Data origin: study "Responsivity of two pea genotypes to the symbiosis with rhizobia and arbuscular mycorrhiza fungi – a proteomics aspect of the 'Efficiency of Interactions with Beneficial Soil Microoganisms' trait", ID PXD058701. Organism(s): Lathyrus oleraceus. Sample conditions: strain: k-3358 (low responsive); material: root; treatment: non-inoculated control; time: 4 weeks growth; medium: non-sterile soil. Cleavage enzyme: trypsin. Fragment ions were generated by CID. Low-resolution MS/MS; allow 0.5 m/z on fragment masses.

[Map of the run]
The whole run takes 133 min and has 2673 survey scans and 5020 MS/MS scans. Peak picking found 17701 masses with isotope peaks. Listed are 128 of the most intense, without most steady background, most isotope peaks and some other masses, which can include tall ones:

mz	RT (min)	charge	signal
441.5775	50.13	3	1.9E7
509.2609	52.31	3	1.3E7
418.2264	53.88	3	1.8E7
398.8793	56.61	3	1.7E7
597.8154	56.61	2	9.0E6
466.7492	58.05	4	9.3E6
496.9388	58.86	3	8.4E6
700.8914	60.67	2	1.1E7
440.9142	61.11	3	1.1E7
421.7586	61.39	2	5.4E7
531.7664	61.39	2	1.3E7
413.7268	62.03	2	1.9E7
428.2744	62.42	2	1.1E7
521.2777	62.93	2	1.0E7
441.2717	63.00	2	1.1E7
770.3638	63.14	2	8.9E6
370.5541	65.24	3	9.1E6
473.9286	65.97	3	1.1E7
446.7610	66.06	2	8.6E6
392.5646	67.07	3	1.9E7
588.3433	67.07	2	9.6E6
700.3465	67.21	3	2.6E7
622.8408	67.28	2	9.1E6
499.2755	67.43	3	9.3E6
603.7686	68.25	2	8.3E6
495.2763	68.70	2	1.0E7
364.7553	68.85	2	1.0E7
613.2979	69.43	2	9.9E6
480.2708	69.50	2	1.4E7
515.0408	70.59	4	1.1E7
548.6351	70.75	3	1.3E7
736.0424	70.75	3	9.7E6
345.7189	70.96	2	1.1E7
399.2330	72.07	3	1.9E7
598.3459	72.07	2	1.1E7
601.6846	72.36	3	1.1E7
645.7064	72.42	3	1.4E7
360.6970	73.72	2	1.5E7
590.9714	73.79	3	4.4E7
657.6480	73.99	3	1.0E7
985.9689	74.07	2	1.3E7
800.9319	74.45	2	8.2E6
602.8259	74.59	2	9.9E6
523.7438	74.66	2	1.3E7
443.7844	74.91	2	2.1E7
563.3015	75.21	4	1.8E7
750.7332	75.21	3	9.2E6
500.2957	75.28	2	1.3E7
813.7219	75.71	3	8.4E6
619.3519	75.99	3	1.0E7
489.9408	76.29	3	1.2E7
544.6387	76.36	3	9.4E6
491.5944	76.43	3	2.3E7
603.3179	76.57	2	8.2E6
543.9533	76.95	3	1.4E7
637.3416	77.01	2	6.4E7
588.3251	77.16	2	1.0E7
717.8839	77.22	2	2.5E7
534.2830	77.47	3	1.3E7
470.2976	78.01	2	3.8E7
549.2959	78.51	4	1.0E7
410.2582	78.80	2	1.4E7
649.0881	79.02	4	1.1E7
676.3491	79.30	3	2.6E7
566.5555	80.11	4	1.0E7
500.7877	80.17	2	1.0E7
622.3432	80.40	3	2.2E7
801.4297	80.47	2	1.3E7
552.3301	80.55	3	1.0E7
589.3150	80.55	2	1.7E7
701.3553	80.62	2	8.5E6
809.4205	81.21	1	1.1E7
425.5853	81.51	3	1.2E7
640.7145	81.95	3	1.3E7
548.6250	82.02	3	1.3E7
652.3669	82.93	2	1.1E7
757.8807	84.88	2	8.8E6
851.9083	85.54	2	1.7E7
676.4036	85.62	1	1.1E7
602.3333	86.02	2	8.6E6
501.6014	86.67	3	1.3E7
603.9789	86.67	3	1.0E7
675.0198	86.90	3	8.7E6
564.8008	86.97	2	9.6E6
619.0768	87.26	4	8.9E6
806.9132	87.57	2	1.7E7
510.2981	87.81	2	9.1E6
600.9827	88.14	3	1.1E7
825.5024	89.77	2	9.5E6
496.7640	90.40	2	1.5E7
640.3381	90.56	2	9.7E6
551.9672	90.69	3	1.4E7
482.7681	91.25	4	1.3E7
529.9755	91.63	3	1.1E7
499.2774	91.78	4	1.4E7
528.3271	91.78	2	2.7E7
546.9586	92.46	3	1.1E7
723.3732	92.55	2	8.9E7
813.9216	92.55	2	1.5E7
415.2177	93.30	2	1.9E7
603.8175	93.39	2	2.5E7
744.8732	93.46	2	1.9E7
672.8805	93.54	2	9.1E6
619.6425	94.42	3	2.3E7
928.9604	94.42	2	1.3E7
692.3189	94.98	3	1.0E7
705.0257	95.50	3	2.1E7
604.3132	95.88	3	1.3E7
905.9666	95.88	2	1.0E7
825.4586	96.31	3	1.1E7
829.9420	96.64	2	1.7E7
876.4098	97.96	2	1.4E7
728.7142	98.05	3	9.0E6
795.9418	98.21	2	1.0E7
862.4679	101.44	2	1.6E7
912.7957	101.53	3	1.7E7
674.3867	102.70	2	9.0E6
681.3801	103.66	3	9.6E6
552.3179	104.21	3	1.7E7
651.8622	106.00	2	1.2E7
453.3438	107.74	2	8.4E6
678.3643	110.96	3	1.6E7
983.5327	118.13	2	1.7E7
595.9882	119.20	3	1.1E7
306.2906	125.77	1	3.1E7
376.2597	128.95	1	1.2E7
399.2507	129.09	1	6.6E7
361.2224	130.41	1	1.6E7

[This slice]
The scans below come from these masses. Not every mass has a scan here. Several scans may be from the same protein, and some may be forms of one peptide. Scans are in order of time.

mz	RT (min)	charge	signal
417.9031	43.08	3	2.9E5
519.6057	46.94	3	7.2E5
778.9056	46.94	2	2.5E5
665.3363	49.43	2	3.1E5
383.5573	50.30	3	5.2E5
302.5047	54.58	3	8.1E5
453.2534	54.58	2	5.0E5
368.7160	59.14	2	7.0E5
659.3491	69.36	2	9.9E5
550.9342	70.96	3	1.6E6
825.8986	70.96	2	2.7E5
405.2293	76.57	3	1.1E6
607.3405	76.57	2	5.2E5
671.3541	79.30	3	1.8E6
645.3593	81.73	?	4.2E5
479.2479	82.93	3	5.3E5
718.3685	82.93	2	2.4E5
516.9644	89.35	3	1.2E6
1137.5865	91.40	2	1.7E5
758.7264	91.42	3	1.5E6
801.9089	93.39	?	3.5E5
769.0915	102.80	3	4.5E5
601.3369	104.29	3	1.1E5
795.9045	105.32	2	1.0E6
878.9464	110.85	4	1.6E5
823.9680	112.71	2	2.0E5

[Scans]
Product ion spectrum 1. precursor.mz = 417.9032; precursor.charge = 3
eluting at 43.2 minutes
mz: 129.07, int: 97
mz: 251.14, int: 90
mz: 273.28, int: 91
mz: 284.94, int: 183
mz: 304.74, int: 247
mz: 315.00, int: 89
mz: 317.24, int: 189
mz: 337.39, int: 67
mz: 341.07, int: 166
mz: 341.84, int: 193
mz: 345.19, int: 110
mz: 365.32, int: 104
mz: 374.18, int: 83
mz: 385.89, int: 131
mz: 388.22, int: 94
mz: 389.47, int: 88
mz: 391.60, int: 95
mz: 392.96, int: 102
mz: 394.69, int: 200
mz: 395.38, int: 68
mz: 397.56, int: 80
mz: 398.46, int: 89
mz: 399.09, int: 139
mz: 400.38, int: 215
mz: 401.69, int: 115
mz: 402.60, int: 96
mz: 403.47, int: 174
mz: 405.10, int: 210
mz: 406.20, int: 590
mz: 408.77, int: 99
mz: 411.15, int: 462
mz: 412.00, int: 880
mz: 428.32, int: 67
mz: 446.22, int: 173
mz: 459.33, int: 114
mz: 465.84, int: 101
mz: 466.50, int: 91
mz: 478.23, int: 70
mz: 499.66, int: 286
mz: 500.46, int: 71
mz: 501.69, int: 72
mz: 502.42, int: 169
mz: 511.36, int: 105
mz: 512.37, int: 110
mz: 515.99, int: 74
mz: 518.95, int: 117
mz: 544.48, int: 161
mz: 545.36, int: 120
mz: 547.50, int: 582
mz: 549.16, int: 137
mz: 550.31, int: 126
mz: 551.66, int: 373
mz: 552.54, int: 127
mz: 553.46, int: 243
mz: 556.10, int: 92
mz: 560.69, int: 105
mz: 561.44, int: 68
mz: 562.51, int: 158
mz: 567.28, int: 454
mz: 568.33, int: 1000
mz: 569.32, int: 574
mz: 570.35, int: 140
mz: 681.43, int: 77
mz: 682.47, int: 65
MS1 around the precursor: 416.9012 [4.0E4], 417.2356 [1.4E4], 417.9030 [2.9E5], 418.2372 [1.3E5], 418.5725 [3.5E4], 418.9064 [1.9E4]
Fragment annotation:
- 412.00: precursor-18^3
- 547.50: y9^2
- 553.46: b10^2
- 317.24: y3
- 446.22: y4
- 401.69: y7^2
- 465.84: y8^2
- 129.07: y1-18
- 273.28: y5^2
- 515.99: b9-18^2
- 337.39: y6^2
- 428.32: y4-18
Sequences that fit:
  GTYKEKVEIGK (confident, 98%)

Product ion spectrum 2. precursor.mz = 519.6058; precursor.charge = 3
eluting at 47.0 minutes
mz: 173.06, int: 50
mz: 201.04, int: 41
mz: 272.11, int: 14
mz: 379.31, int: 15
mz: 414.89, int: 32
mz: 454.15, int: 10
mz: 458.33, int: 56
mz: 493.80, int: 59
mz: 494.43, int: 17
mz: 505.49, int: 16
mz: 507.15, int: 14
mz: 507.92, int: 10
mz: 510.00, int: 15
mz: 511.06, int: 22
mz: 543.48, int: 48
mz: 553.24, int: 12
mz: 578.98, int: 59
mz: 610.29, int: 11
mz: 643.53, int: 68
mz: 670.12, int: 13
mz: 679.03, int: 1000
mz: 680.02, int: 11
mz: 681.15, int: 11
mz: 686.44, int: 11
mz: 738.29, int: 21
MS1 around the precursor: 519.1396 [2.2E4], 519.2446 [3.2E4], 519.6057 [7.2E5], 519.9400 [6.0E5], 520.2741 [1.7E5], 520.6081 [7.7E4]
Fragment annotation:
- 679.03: y14^2
- 643.53: y13^2
- 493.80: y10^2
- 578.98: y12^2
- 458.33: y9^2
- 173.06: a2
- 543.48: y11^2
- 201.04: b2
- 414.89: y8^2
Sequences that fit:
  TVAEAVASAPDNGKAR (confident, 99%)

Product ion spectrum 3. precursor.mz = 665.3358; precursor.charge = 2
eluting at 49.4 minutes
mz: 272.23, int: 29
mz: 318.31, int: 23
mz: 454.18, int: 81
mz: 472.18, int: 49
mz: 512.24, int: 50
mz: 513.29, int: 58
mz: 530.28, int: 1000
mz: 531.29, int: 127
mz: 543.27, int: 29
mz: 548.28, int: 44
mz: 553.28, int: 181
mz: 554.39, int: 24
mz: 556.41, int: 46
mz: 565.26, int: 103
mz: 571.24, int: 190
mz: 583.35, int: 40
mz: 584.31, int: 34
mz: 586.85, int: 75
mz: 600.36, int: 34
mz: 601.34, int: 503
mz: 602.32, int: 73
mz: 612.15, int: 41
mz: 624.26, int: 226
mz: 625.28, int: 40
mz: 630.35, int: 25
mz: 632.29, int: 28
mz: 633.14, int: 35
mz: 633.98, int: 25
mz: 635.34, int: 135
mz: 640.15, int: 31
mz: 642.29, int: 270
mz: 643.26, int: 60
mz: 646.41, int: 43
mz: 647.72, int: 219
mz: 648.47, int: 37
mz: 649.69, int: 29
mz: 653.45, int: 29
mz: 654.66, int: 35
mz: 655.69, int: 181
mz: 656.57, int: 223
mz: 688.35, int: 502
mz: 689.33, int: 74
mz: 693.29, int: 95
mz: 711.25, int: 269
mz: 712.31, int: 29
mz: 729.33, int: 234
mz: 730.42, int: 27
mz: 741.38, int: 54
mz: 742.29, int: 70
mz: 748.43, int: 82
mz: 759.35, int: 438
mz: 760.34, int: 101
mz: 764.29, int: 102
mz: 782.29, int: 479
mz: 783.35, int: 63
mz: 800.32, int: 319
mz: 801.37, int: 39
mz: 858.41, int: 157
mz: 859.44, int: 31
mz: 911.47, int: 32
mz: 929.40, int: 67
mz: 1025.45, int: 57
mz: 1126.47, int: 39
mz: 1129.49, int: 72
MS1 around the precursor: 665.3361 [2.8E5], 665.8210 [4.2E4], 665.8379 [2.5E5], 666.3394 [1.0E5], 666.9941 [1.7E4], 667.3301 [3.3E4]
Fragment annotation:
- 530.28: y5
- 601.34: y6
- 688.35: y7
- 782.29: b9-18
- 759.35: y8
- 800.32: b9
- 642.29: b7
- 711.25: b8-18
- 729.33: b8
- 624.26: b7-18
- 656.57: precursor-18^2
- 571.24: b6
- 553.28: b6-18
- 858.41: y9
- 531.29: y5 isotope
- 565.26: y12^2
- 760.34: y8 isotope
- 454.18: b5-18
- 689.33: y7 isotope
- 602.32: y6 isotope
- 1129.49: y12
- 742.29: y8-17
- 929.40: y10
- 783.35: b9-18 isotope
- 643.26: b7 isotope
- 513.29: y5-17
- 741.38: y8-18
- 512.24: y5-18
- 472.18: b5
- 625.28: b7-18 isotope
- 583.35: y6-18
- 801.37: b9 isotope
- 1126.47: b12
- 911.47: y10-18
- 859.44: y9 isotope
- 712.31: b8-18 isotope
- 543.27: a6
- 272.23: b3
- 730.42: b8 isotope
- 554.39: b6-18 isotope
Sequences that fit:
  TVAEAVASAPDNGK (confident, 99%)

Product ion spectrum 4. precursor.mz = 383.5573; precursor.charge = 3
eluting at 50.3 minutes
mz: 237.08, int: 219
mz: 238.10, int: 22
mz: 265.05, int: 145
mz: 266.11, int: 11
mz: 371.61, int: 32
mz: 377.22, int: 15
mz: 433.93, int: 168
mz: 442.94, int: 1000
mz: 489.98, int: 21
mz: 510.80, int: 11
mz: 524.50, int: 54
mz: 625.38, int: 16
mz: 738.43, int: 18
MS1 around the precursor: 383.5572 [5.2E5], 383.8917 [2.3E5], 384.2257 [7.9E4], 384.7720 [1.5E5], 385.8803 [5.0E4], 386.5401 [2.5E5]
Fragment annotation:
- 442.94: y7^2
- 237.08: a2
- 433.93: y7-18^2
- 265.05: b2
- 524.50: y8^2
Sequences that fit:
  TYLGRPWKK (likely, 70%)

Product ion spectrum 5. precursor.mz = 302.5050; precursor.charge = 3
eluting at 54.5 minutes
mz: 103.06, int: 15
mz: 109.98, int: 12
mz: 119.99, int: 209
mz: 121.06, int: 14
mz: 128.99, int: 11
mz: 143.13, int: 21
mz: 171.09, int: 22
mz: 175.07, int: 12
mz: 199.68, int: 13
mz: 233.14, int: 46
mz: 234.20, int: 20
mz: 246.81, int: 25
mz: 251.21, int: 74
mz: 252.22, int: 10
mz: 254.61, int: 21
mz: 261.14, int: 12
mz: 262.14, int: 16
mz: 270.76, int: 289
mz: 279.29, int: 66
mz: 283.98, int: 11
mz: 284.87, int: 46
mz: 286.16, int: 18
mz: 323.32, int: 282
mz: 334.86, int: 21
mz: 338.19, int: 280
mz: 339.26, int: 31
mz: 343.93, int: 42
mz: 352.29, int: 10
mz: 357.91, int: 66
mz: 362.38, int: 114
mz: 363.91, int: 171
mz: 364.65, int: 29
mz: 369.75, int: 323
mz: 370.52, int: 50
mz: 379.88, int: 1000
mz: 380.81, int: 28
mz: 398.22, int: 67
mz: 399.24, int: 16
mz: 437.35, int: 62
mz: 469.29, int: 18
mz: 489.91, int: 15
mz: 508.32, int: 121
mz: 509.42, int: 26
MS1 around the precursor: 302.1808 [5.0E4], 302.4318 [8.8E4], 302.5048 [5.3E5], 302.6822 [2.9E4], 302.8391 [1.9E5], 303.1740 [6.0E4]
Fragment annotation:
- 379.88: y6^2
- 323.32: y5^2
- 338.19: y2
- 119.99: imm(F)
- 508.32: y4
- 398.22: b3
- 437.35: y3
- 284.87: b5^2
- 233.14: a2
- 509.42: y4 isotope
- 254.61: y4^2
- 399.24: b3 isotope
Sequences that fit:
  FLHAVYR (confident, 99%)

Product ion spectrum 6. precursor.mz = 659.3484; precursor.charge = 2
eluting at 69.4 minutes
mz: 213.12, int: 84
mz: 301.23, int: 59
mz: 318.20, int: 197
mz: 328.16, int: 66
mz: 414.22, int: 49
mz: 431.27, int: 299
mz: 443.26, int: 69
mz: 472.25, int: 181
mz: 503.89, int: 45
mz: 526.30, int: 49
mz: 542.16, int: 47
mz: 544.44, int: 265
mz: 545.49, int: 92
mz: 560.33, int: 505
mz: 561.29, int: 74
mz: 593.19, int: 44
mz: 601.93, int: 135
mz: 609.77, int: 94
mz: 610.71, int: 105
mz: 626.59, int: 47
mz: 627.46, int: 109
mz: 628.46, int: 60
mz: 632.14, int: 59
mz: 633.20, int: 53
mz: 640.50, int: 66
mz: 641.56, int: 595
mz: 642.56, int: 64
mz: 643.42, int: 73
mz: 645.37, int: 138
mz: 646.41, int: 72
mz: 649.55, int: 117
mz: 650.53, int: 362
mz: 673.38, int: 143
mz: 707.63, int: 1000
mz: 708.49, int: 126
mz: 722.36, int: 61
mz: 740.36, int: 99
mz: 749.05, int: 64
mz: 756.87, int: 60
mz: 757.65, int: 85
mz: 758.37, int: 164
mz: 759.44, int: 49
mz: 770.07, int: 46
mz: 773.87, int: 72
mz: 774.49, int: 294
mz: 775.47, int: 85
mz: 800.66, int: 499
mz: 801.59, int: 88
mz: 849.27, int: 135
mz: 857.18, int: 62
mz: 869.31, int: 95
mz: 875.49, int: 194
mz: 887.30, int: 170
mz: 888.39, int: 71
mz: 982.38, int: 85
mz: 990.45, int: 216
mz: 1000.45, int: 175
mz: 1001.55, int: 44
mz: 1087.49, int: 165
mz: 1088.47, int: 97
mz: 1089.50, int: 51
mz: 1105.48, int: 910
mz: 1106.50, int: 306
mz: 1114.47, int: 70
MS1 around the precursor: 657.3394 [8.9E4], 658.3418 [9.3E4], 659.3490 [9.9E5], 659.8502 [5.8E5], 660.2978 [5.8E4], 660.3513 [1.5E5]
Fragment annotation:
- 1105.48: y10
- 560.33: y5
- 650.53: precursor-18^2
- 1106.50: y10 isotope
- 431.27: y4
- 774.49: y7
- 544.44: y10-18^2 or b5
- 990.45: y9
- 318.20: y3
- 875.49: y8
- 1000.45: b9
- 887.30: b8
- 1087.49: y10-18
- 758.37: b7
- 673.38: y6
- 645.37: b6
- 740.36: b7-18
- 609.77: y11^2
- 775.47: y7 isotope
- 213.12: b2
- 561.29: y5 isotope
- 646.41: b6 isotope
- 888.39: b8 isotope
- 1114.47: b10
- 443.26: b4
- 328.16: b3
- 301.23: y3-17
- 414.22: y4-17
- 526.30: b5-18
- 759.44: b7 isotope
- 1001.55: b9 isotope
Sequences that fit:
  VLDDTTLEINGK (confident, 99%)

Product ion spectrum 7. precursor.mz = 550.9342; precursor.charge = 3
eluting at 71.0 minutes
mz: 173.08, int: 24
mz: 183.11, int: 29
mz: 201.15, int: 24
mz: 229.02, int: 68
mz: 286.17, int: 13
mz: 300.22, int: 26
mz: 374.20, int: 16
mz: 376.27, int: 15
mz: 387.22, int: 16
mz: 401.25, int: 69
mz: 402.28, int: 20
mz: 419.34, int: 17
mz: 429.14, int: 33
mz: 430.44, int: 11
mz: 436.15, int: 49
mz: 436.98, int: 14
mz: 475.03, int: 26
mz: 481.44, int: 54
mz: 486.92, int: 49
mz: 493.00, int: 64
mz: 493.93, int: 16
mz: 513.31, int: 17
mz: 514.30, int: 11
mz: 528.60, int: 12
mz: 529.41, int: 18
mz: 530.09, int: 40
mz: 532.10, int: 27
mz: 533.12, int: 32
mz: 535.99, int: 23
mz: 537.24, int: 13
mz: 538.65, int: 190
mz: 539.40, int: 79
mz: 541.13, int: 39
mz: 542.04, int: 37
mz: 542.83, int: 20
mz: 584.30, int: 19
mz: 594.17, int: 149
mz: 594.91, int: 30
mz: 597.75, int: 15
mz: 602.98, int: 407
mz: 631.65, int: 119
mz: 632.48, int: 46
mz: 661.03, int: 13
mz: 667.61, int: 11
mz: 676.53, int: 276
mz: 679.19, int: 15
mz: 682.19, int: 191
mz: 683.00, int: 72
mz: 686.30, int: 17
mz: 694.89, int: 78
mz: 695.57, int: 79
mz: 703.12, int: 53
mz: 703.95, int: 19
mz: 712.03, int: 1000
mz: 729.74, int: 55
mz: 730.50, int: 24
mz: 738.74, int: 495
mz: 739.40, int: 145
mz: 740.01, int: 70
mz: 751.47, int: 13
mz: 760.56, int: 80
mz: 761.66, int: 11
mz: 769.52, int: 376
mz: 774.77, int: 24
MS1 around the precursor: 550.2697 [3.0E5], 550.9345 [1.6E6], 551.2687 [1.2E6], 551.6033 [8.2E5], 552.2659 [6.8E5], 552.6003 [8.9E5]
Fragment annotation:
- 712.03: y12^2
- 738.74: b13^2
- 602.98: y10^2
- 769.52: y13^2
- 676.53: y11^2
- 682.19: b12^2
- 538.65: y9^2
- 594.17: y10-18^2 or y10-17^2
- 760.56: y13-18^2
- 229.02: b2
- 481.44: y8^2
- 300.22: b3
- 201.15: a2
Sequences that fit:
  IDAFQDTLYAHSNR (confident, 99%)

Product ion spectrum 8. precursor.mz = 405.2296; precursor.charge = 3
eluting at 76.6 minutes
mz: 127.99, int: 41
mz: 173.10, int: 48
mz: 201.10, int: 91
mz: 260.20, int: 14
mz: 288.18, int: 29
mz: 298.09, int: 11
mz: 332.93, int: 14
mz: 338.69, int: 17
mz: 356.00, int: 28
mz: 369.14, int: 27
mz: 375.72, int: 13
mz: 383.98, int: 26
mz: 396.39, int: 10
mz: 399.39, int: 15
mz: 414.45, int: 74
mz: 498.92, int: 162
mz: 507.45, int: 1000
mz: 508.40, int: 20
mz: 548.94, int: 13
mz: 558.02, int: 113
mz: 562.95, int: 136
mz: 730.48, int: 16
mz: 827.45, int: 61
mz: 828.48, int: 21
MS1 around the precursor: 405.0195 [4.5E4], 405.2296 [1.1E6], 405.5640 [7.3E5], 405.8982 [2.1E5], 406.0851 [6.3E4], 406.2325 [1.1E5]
Fragment annotation:
- 507.45: y8^2
- 498.92: y8-17^2
- 558.02: y9^2
- 201.10: b2
- 414.45: y7^2
- 827.45: y7
- 173.10: a2
- 369.14: b3-18
- 828.48: y7 isotope
- 730.48: y6
Sequences that fit:
  VTWPGYHIIK (confident, 98%)

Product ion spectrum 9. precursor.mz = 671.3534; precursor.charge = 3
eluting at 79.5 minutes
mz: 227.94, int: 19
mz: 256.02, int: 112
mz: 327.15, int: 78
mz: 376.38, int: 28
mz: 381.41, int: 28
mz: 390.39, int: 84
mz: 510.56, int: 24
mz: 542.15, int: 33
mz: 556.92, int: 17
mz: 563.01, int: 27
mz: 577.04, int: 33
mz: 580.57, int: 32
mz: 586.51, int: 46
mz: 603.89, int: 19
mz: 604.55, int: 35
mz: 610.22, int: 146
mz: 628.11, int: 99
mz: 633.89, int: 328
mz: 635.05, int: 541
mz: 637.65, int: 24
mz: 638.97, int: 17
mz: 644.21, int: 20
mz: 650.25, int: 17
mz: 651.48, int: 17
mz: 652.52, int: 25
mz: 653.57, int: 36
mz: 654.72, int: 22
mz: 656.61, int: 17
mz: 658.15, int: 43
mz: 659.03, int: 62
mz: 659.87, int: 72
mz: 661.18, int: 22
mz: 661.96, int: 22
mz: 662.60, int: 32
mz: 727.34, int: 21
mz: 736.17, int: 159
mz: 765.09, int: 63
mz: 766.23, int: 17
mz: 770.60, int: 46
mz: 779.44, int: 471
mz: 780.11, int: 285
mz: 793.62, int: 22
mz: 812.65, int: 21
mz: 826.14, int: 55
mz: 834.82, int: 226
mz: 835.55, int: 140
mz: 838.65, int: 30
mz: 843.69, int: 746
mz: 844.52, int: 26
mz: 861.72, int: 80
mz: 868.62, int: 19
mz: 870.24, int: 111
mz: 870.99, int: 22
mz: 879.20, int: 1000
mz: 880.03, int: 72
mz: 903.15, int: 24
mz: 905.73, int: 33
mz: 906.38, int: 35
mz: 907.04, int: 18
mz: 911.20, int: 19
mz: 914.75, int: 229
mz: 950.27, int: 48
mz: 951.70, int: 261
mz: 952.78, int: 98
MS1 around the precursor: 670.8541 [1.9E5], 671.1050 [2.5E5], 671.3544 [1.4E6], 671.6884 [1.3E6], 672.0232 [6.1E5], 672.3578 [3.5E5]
Fragment annotation:
- 879.20: y15^2
- 843.69: y14^2
- 779.44: y13^2
- 633.89: y17^3
- 914.75: y16^2
- 834.82: y14-18^2 or y14-17^2
- 736.17: y12^2
- 610.22: y16^3
- 256.02: b3
- 390.39: y3
- 327.15: b4
- 542.15: b6
- 727.34: b8
Sequences that fit:
  [Acetyl]-AAAAQSNAELLEWPKKDK (confident, 99%)

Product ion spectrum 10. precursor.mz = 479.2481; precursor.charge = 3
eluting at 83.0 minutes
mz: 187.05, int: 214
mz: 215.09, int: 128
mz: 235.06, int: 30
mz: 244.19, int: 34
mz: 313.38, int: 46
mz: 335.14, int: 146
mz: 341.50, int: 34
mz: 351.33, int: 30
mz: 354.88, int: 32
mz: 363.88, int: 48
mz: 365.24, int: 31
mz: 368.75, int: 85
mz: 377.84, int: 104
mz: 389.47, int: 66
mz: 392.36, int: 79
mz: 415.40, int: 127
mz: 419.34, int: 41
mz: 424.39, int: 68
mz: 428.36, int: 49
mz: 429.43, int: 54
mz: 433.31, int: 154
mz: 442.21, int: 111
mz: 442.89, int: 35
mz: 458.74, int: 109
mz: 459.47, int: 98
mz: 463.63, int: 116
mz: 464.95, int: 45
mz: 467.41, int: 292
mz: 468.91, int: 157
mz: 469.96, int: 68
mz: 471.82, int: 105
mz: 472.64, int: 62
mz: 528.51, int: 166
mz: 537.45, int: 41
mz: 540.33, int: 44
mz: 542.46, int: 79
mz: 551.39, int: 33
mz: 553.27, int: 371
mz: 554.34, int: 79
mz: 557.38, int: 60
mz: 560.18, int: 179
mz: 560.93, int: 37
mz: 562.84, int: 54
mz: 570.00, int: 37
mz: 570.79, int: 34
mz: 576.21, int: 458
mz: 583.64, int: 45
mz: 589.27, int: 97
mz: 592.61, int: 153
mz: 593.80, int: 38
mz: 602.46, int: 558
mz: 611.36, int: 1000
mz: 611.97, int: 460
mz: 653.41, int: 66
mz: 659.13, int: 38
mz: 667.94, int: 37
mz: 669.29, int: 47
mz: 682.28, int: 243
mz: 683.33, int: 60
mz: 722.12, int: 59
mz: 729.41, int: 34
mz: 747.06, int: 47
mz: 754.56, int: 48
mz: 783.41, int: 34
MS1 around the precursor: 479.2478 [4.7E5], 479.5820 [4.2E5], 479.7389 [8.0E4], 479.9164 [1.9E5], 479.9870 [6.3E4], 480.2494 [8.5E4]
Fragment annotation:
- 611.36: y10^2
- 602.46: y10-18^2
- 553.27: y5
- 682.28: y6
- 187.05: a2
- 468.91: b8-18^2
- 433.31: b7-18^2
- 335.14: y3
- 215.09: b2
- 442.21: b7^2
- 377.84: b6^2
- 368.75: b6-18^2
- 392.36: y7^2
- 554.34: y5 isotope
- 653.41: b5
- 683.33: y6 isotope
- 667.94: y11^2
- 783.41: y7
Sequences that fit:
  TIKFYTEAFGMK (confident, 99%)

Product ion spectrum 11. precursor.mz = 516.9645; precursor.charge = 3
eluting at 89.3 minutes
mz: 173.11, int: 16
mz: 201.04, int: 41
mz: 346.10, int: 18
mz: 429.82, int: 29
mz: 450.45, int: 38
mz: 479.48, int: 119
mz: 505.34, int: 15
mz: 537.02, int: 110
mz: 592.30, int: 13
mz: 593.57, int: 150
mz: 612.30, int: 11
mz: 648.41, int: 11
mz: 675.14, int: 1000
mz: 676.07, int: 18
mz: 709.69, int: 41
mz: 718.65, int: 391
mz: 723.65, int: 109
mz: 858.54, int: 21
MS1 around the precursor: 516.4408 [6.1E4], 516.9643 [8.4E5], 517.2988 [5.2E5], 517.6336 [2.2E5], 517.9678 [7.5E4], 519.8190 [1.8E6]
Fragment annotation:
- 675.14: y11^2
- 718.65: y12^2
- 593.57: y10^2
- 479.48: y8^2 or y12^3
- 537.02: y9^2
- 709.69: y12-18^2
- 201.04: b2
- 450.45: y11^3
- 429.82: y7^2
- 858.54: y7
- 592.30: b5
- 648.41: y5
Sequences that fit:
  ISYIDVPITFRPK (confident, 99%)

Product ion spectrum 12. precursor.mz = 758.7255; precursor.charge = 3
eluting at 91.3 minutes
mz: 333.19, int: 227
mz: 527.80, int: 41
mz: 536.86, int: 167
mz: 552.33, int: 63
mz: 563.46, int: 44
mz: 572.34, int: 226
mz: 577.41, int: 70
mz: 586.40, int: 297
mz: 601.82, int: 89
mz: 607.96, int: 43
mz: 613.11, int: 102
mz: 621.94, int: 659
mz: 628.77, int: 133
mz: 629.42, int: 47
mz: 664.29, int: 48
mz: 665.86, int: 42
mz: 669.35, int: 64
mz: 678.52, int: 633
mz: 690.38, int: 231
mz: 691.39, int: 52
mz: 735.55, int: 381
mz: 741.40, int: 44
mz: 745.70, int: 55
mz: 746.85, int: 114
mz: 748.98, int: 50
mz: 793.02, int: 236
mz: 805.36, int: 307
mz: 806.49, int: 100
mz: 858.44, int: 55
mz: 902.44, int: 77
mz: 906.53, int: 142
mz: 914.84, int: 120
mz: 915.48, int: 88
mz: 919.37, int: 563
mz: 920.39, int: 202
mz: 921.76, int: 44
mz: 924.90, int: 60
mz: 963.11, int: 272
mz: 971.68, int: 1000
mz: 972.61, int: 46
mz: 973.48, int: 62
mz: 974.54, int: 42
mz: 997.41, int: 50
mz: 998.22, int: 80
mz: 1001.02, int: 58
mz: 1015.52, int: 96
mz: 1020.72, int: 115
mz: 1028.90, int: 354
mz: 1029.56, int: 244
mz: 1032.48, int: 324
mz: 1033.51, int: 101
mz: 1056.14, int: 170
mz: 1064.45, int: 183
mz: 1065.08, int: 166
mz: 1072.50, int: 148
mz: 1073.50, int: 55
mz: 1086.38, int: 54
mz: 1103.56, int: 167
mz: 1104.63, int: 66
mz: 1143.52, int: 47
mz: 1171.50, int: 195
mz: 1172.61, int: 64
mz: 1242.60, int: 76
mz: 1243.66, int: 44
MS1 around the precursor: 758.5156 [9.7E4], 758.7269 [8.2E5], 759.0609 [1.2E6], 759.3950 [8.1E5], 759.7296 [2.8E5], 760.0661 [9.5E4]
Fragment annotation:
- 971.68: b18^2
- 621.94: b12^2
- 678.52: b13^2
- 919.37: y8
- 735.55: b14^2
- 1028.90: b19^2
- 1032.48: y9
- 805.36: y7
- 586.40: b11^2
- 793.02: b15^2
- 690.38: y6
- 333.19: y3
- 920.39: y8 isotope
- 1171.50: b11
- 1064.45: b20^2
- 1103.56: y10
- 536.86: b10^2
- 1072.50: b10
- 914.84: b17^2
- 1033.51: y9 isotope
- 806.49: y7 isotope
- 1015.52: y9-17
- 601.82: y11^2
- 902.44: y8-17
- 1242.60: b12
- 577.41: b11-18^2
- 1104.63: y10 isotope
- 1172.61: b11 isotope
- 669.35: b13-18^2
- 552.33: y10^2
- 973.48: b9
- 858.44: b8
- 1073.50: b10 isotope
- 691.39: y6 isotope
- 1243.66: b12 isotope
- 974.54: b9 isotope
- 527.80: b10-18^2
Sequences that fit:
  VATSRDDIDVVAINDPFIDAK (confident, 99%)

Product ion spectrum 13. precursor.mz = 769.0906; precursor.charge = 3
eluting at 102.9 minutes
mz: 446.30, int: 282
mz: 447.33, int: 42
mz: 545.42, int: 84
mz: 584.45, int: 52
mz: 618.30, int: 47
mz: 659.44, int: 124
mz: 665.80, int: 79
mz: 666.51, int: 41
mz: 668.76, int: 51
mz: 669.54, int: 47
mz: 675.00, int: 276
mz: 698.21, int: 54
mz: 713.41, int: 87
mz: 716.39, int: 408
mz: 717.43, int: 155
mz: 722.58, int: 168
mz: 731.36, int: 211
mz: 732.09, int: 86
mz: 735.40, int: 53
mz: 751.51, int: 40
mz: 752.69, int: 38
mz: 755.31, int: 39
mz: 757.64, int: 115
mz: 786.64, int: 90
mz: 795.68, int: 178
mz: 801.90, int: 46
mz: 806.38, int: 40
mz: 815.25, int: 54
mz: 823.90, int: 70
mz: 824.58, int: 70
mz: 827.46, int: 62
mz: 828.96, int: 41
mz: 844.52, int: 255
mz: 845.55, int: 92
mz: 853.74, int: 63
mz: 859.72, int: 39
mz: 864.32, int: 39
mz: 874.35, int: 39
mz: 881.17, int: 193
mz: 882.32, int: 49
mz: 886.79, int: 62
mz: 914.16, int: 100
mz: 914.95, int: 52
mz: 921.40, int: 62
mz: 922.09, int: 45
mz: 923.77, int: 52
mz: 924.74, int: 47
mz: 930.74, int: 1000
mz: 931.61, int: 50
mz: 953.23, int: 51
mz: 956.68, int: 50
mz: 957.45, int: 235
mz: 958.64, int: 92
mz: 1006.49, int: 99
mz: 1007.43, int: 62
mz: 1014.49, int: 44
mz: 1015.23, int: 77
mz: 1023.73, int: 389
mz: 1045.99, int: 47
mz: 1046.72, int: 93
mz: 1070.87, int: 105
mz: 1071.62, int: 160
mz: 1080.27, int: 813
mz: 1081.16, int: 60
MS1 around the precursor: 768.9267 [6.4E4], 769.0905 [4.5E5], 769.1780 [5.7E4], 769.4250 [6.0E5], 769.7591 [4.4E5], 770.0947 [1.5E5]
Fragment annotation:
- 930.74: b18^2
- 1080.27: b20^2
- 716.39: y6
- 1023.73: b19^2
- 446.30: y3
- 675.00: b13^2
- 844.52: y7
- 957.45: y8
- 731.36: b14^2
- 881.17: b17^2
- 795.68: b15^2
- 722.58: b14-18^2
- 717.43: y6 isotope
- 659.44: y5 or b7
- 1070.87: y9
- 1006.49: b10
- 958.64: y8 isotope
- 845.55: y7 isotope
- 786.64: b15-18^2
- 545.42: y4
- 1007.43: b10 isotope
- 447.33: y3 isotope
- 806.38: b8
Sequences that fit:
  TAAEASKFTVTQLIQGNVWLK (confident, 99%)

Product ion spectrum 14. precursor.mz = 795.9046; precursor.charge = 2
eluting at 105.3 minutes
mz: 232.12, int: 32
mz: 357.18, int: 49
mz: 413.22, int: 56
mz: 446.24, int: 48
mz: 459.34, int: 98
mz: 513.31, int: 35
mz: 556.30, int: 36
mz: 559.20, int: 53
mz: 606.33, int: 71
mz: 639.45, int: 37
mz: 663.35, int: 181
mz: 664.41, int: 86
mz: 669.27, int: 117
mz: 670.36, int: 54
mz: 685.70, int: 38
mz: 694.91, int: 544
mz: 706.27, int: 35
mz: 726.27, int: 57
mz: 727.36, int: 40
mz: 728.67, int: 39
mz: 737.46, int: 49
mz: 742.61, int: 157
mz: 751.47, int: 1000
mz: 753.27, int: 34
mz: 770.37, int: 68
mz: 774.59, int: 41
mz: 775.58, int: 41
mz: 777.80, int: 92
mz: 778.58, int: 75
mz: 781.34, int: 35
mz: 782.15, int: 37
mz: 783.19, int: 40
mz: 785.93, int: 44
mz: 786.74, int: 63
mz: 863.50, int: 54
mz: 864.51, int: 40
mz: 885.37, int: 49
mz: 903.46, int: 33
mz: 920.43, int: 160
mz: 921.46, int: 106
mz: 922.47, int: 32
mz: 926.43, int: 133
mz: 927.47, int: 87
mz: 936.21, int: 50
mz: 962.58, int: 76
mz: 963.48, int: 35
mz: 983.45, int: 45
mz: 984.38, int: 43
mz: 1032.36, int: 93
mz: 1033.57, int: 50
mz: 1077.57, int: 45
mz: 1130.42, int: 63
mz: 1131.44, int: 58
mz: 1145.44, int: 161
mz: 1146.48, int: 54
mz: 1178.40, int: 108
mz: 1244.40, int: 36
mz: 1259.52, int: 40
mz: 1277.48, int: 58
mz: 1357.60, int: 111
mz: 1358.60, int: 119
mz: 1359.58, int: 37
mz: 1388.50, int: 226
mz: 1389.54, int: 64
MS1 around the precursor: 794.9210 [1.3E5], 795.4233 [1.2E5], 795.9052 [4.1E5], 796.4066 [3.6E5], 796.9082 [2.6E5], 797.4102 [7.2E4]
Fragment annotation:
- 1388.50: b12
- 1145.44: b10
- 1178.40: y10
- 1032.36: b9
- 770.37: b7
- 1389.54: b12 isotope
- 786.74: precursor-18^2
- 1277.48: y11
- 413.22: b4
- 1146.48: b10 isotope
- 559.20: y5
- 885.37: b8
- 446.24: y4
- 706.27: y6
- 753.27: b7-17
Sequences that fit:
  TVLVDNQDFLNELA (probable, 90%)

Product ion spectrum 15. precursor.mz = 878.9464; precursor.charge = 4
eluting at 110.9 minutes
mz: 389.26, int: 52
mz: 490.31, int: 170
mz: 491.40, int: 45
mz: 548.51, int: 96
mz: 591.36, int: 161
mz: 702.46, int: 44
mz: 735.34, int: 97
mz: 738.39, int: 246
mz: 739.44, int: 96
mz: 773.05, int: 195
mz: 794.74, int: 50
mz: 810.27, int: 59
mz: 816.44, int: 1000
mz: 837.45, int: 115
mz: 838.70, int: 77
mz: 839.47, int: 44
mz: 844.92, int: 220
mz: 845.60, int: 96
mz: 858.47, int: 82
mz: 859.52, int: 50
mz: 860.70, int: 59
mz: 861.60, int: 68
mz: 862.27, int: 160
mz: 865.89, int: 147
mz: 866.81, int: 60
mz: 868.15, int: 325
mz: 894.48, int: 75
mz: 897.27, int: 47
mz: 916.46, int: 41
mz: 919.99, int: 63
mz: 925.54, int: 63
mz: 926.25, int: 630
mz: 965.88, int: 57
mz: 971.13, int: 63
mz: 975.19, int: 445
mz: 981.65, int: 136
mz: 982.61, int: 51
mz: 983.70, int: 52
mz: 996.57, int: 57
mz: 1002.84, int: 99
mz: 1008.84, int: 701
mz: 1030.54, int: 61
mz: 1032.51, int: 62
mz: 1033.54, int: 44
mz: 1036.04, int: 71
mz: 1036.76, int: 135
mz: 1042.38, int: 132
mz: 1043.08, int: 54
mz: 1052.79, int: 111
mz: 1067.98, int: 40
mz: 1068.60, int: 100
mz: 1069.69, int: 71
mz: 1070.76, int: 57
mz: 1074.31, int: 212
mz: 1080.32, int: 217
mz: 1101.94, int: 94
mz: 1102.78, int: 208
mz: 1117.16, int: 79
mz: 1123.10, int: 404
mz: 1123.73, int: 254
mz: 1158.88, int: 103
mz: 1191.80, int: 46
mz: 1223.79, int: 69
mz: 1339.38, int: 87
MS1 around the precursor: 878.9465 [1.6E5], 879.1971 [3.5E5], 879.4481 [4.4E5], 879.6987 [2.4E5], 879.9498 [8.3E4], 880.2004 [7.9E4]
Fragment annotation:
- 1008.84: b28^3
- 926.25: b26^3
- 975.19: b27^3
- 1123.10: b31^3
- 738.39: y6
- 844.92: b23^3 or y15^2
- 773.05: b21^3
- 490.31: y4
- 591.36: y5
- 981.65: y9
- 1042.38: b29^3
- 837.45: y7
- 1052.79: b19^2
- 1158.88: b21^2
- 1068.60: y10
- 735.34: b20^3
- 548.51: b10^2
- 739.44: y6 isotope
- 1101.94: b20^2
- 894.48: y8
- 1069.69: y10 isotope
- 971.13: b18^2
- 1030.54: y19-18^2
- 389.26: y3
- 1067.98: y20^2
Sequences that fit:
  VVSKRDPAEIPWGDFGADYVIESSGVFTTLEK (confident, 99%)

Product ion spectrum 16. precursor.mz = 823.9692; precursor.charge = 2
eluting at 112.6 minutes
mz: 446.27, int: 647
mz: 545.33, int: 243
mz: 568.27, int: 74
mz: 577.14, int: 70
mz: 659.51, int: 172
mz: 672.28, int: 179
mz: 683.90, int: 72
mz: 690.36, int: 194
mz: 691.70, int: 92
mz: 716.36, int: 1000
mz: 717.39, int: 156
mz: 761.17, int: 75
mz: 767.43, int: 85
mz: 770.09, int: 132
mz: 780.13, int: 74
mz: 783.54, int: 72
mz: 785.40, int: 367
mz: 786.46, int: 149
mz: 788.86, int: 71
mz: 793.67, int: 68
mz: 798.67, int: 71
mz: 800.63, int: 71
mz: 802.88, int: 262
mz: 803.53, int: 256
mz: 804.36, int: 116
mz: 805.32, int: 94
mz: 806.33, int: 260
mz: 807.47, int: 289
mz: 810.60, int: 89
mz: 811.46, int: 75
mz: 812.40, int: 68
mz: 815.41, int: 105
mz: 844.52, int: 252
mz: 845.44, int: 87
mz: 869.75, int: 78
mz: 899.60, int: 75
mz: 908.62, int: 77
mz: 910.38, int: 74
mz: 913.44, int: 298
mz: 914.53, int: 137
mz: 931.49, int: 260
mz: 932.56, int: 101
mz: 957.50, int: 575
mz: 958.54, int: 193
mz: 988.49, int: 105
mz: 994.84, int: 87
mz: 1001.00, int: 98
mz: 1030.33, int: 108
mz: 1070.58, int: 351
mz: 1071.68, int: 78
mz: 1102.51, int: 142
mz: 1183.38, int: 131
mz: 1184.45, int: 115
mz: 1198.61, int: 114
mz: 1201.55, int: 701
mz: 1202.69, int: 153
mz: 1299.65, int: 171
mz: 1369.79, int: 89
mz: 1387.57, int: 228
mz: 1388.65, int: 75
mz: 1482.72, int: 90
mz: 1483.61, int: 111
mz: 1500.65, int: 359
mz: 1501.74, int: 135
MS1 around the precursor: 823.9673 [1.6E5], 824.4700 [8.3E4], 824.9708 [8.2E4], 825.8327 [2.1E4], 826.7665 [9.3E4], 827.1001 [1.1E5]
Relative to scan 13, this peptide measures about 658.33 Da lighter. Recurring here: scan 13's y3, y4, y6, y7, y8 and y9.
Fragment annotation:
- 716.36: y6
- 1201.55: b11
- 446.27: y3
- 957.50: y8
- 785.40: b7-18
- 1500.65: b13
- 1070.58: y9
- 913.44: b8-18
- 931.49: b8
- 803.53: b7
- 844.52: y7
- 545.33: y4
- 1387.57: b12
- 690.36: b6
- 958.54: y8 isotope
- 672.28: b6-18
- 1299.65: y11
- 717.39: y6 isotope
- 1202.69: b11 isotope
- 786.46: b7-18 isotope
- 1102.51: b10
- 914.53: b8-18 isotope
- 1501.74: b13 isotope
- 804.36: b7 isotope
- 1198.61: y10
- 988.49: b9
- 932.56: b8 isotope
- 1482.72: b13-18
- 845.44: y7 isotope
- 1071.68: y9 isotope
- 1388.65: b12 isotope
- 577.14: b5
Sequences that fit:
  FTVTQLIQGNVWLK (confident, 99%)

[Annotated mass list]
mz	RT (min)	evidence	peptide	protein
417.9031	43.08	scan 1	GTYKEKVEIGK	Pectinesterase (A0A9D4Y4D2)
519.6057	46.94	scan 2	TVAEAVASAPDNGKAR	Pectinesterase (A0A9D4Y4D2)
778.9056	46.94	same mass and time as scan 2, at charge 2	TVAEAVASAPDNGKAR	Pectinesterase (A0A9D4Y4D2)
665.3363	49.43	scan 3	TVAEAVASAPDNGK	Pectinesterase (A0A9D4Y4D2)
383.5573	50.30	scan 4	TYLGRPWKK (uncertain)	Pectinesterase (A0A9D4Y4D2), if the peptide is right
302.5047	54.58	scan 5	FLHAVYR	Lactoylglutathione lyase (A0A9D5BNS8)
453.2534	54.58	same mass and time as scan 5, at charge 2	FLHAVYR	Lactoylglutathione lyase (A0A9D5BNS8)
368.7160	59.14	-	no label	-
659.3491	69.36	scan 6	VLDDTTLEINGK	Glyceraldehyde-3-phosphate dehydrogenase (A0A9D5BDK3)
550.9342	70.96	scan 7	IDAFQDTLYAHSNR	Pectinesterase (A0A9D4Y4D2)
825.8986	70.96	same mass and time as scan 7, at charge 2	IDAFQDTLYAHSNR	Pectinesterase (A0A9D4Y4D2)
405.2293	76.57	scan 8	VTWPGYHIIK	Pectinesterase (A0A9D4Y4D2)
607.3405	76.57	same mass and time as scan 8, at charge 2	VTWPGYHIIK	Pectinesterase (A0A9D4Y4D2)
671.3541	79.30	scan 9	[Acetyl]-AAAAQSNAELLEWPKKDK	Lactoylglutathione lyase (A0A9D5BNS8)
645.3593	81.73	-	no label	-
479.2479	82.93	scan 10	TIKFYTEAFGMK	Lactoylglutathione lyase (A0A9D5BNS8)
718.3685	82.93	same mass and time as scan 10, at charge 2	TIKFYTEAFGMK	Lactoylglutathione lyase (A0A9D5BNS8)
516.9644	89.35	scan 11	ISYIDVPITFRPK	Water stress and hypersensitive response domain-containing protein (A0A9D4Y7M1)
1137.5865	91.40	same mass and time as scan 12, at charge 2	VATSRDDIDVVAINDPFIDAK	Glyceraldehyde-3-phosphate dehydrogenase (A0A9D5BDK3)
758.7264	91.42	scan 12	VATSRDDIDVVAINDPFIDAK	Glyceraldehyde-3-phosphate dehydrogenase (A0A9D5BDK3)
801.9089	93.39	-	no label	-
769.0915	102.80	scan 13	TAAEASKFTVTQLIQGNVWLK	Pectinesterase (A0A9D4Y4D2)
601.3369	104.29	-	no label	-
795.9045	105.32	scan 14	TVLVDNQDFLNELA	Lactoylglutathione lyase (A0A9D5BNS8)
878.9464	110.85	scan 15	VVSKRDPAEIPWGDFGADYVIESSGVFTTLEK	Glyceraldehyde-3-phosphate dehydrogenase (A0A9D5BDK3)
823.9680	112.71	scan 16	FTVTQLIQGNVWLK	Pectinesterase (A0A9D4Y4D2)

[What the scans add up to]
- Scans 1, 2, 3, 7, 8, 13 and 16: 7 peptides of Pectinesterase (KIW84_034799, A0A9D4Y4D2). These scans cover residues 254-269, 277-287, 364-377 and 514-544 of its 558 residues. Scan 4 may belong here too.
- Scans 5, 9, 10 and 14: 4 peptides of Lactoylglutathione lyase (KIW84_014886, A0A9D5BNS8). These scans cover residues 2-19, 22-28, 35-46 and 274-287 of its 287 residues.
- Scans 6, 12 and 15: 3 peptides of Glyceraldehyde-3-phosphate dehydrogenase (KIW84_010293, A0A9D5BDK3). These scans cover residues 101-121, 142-153 and 157-188 of its 419 residues.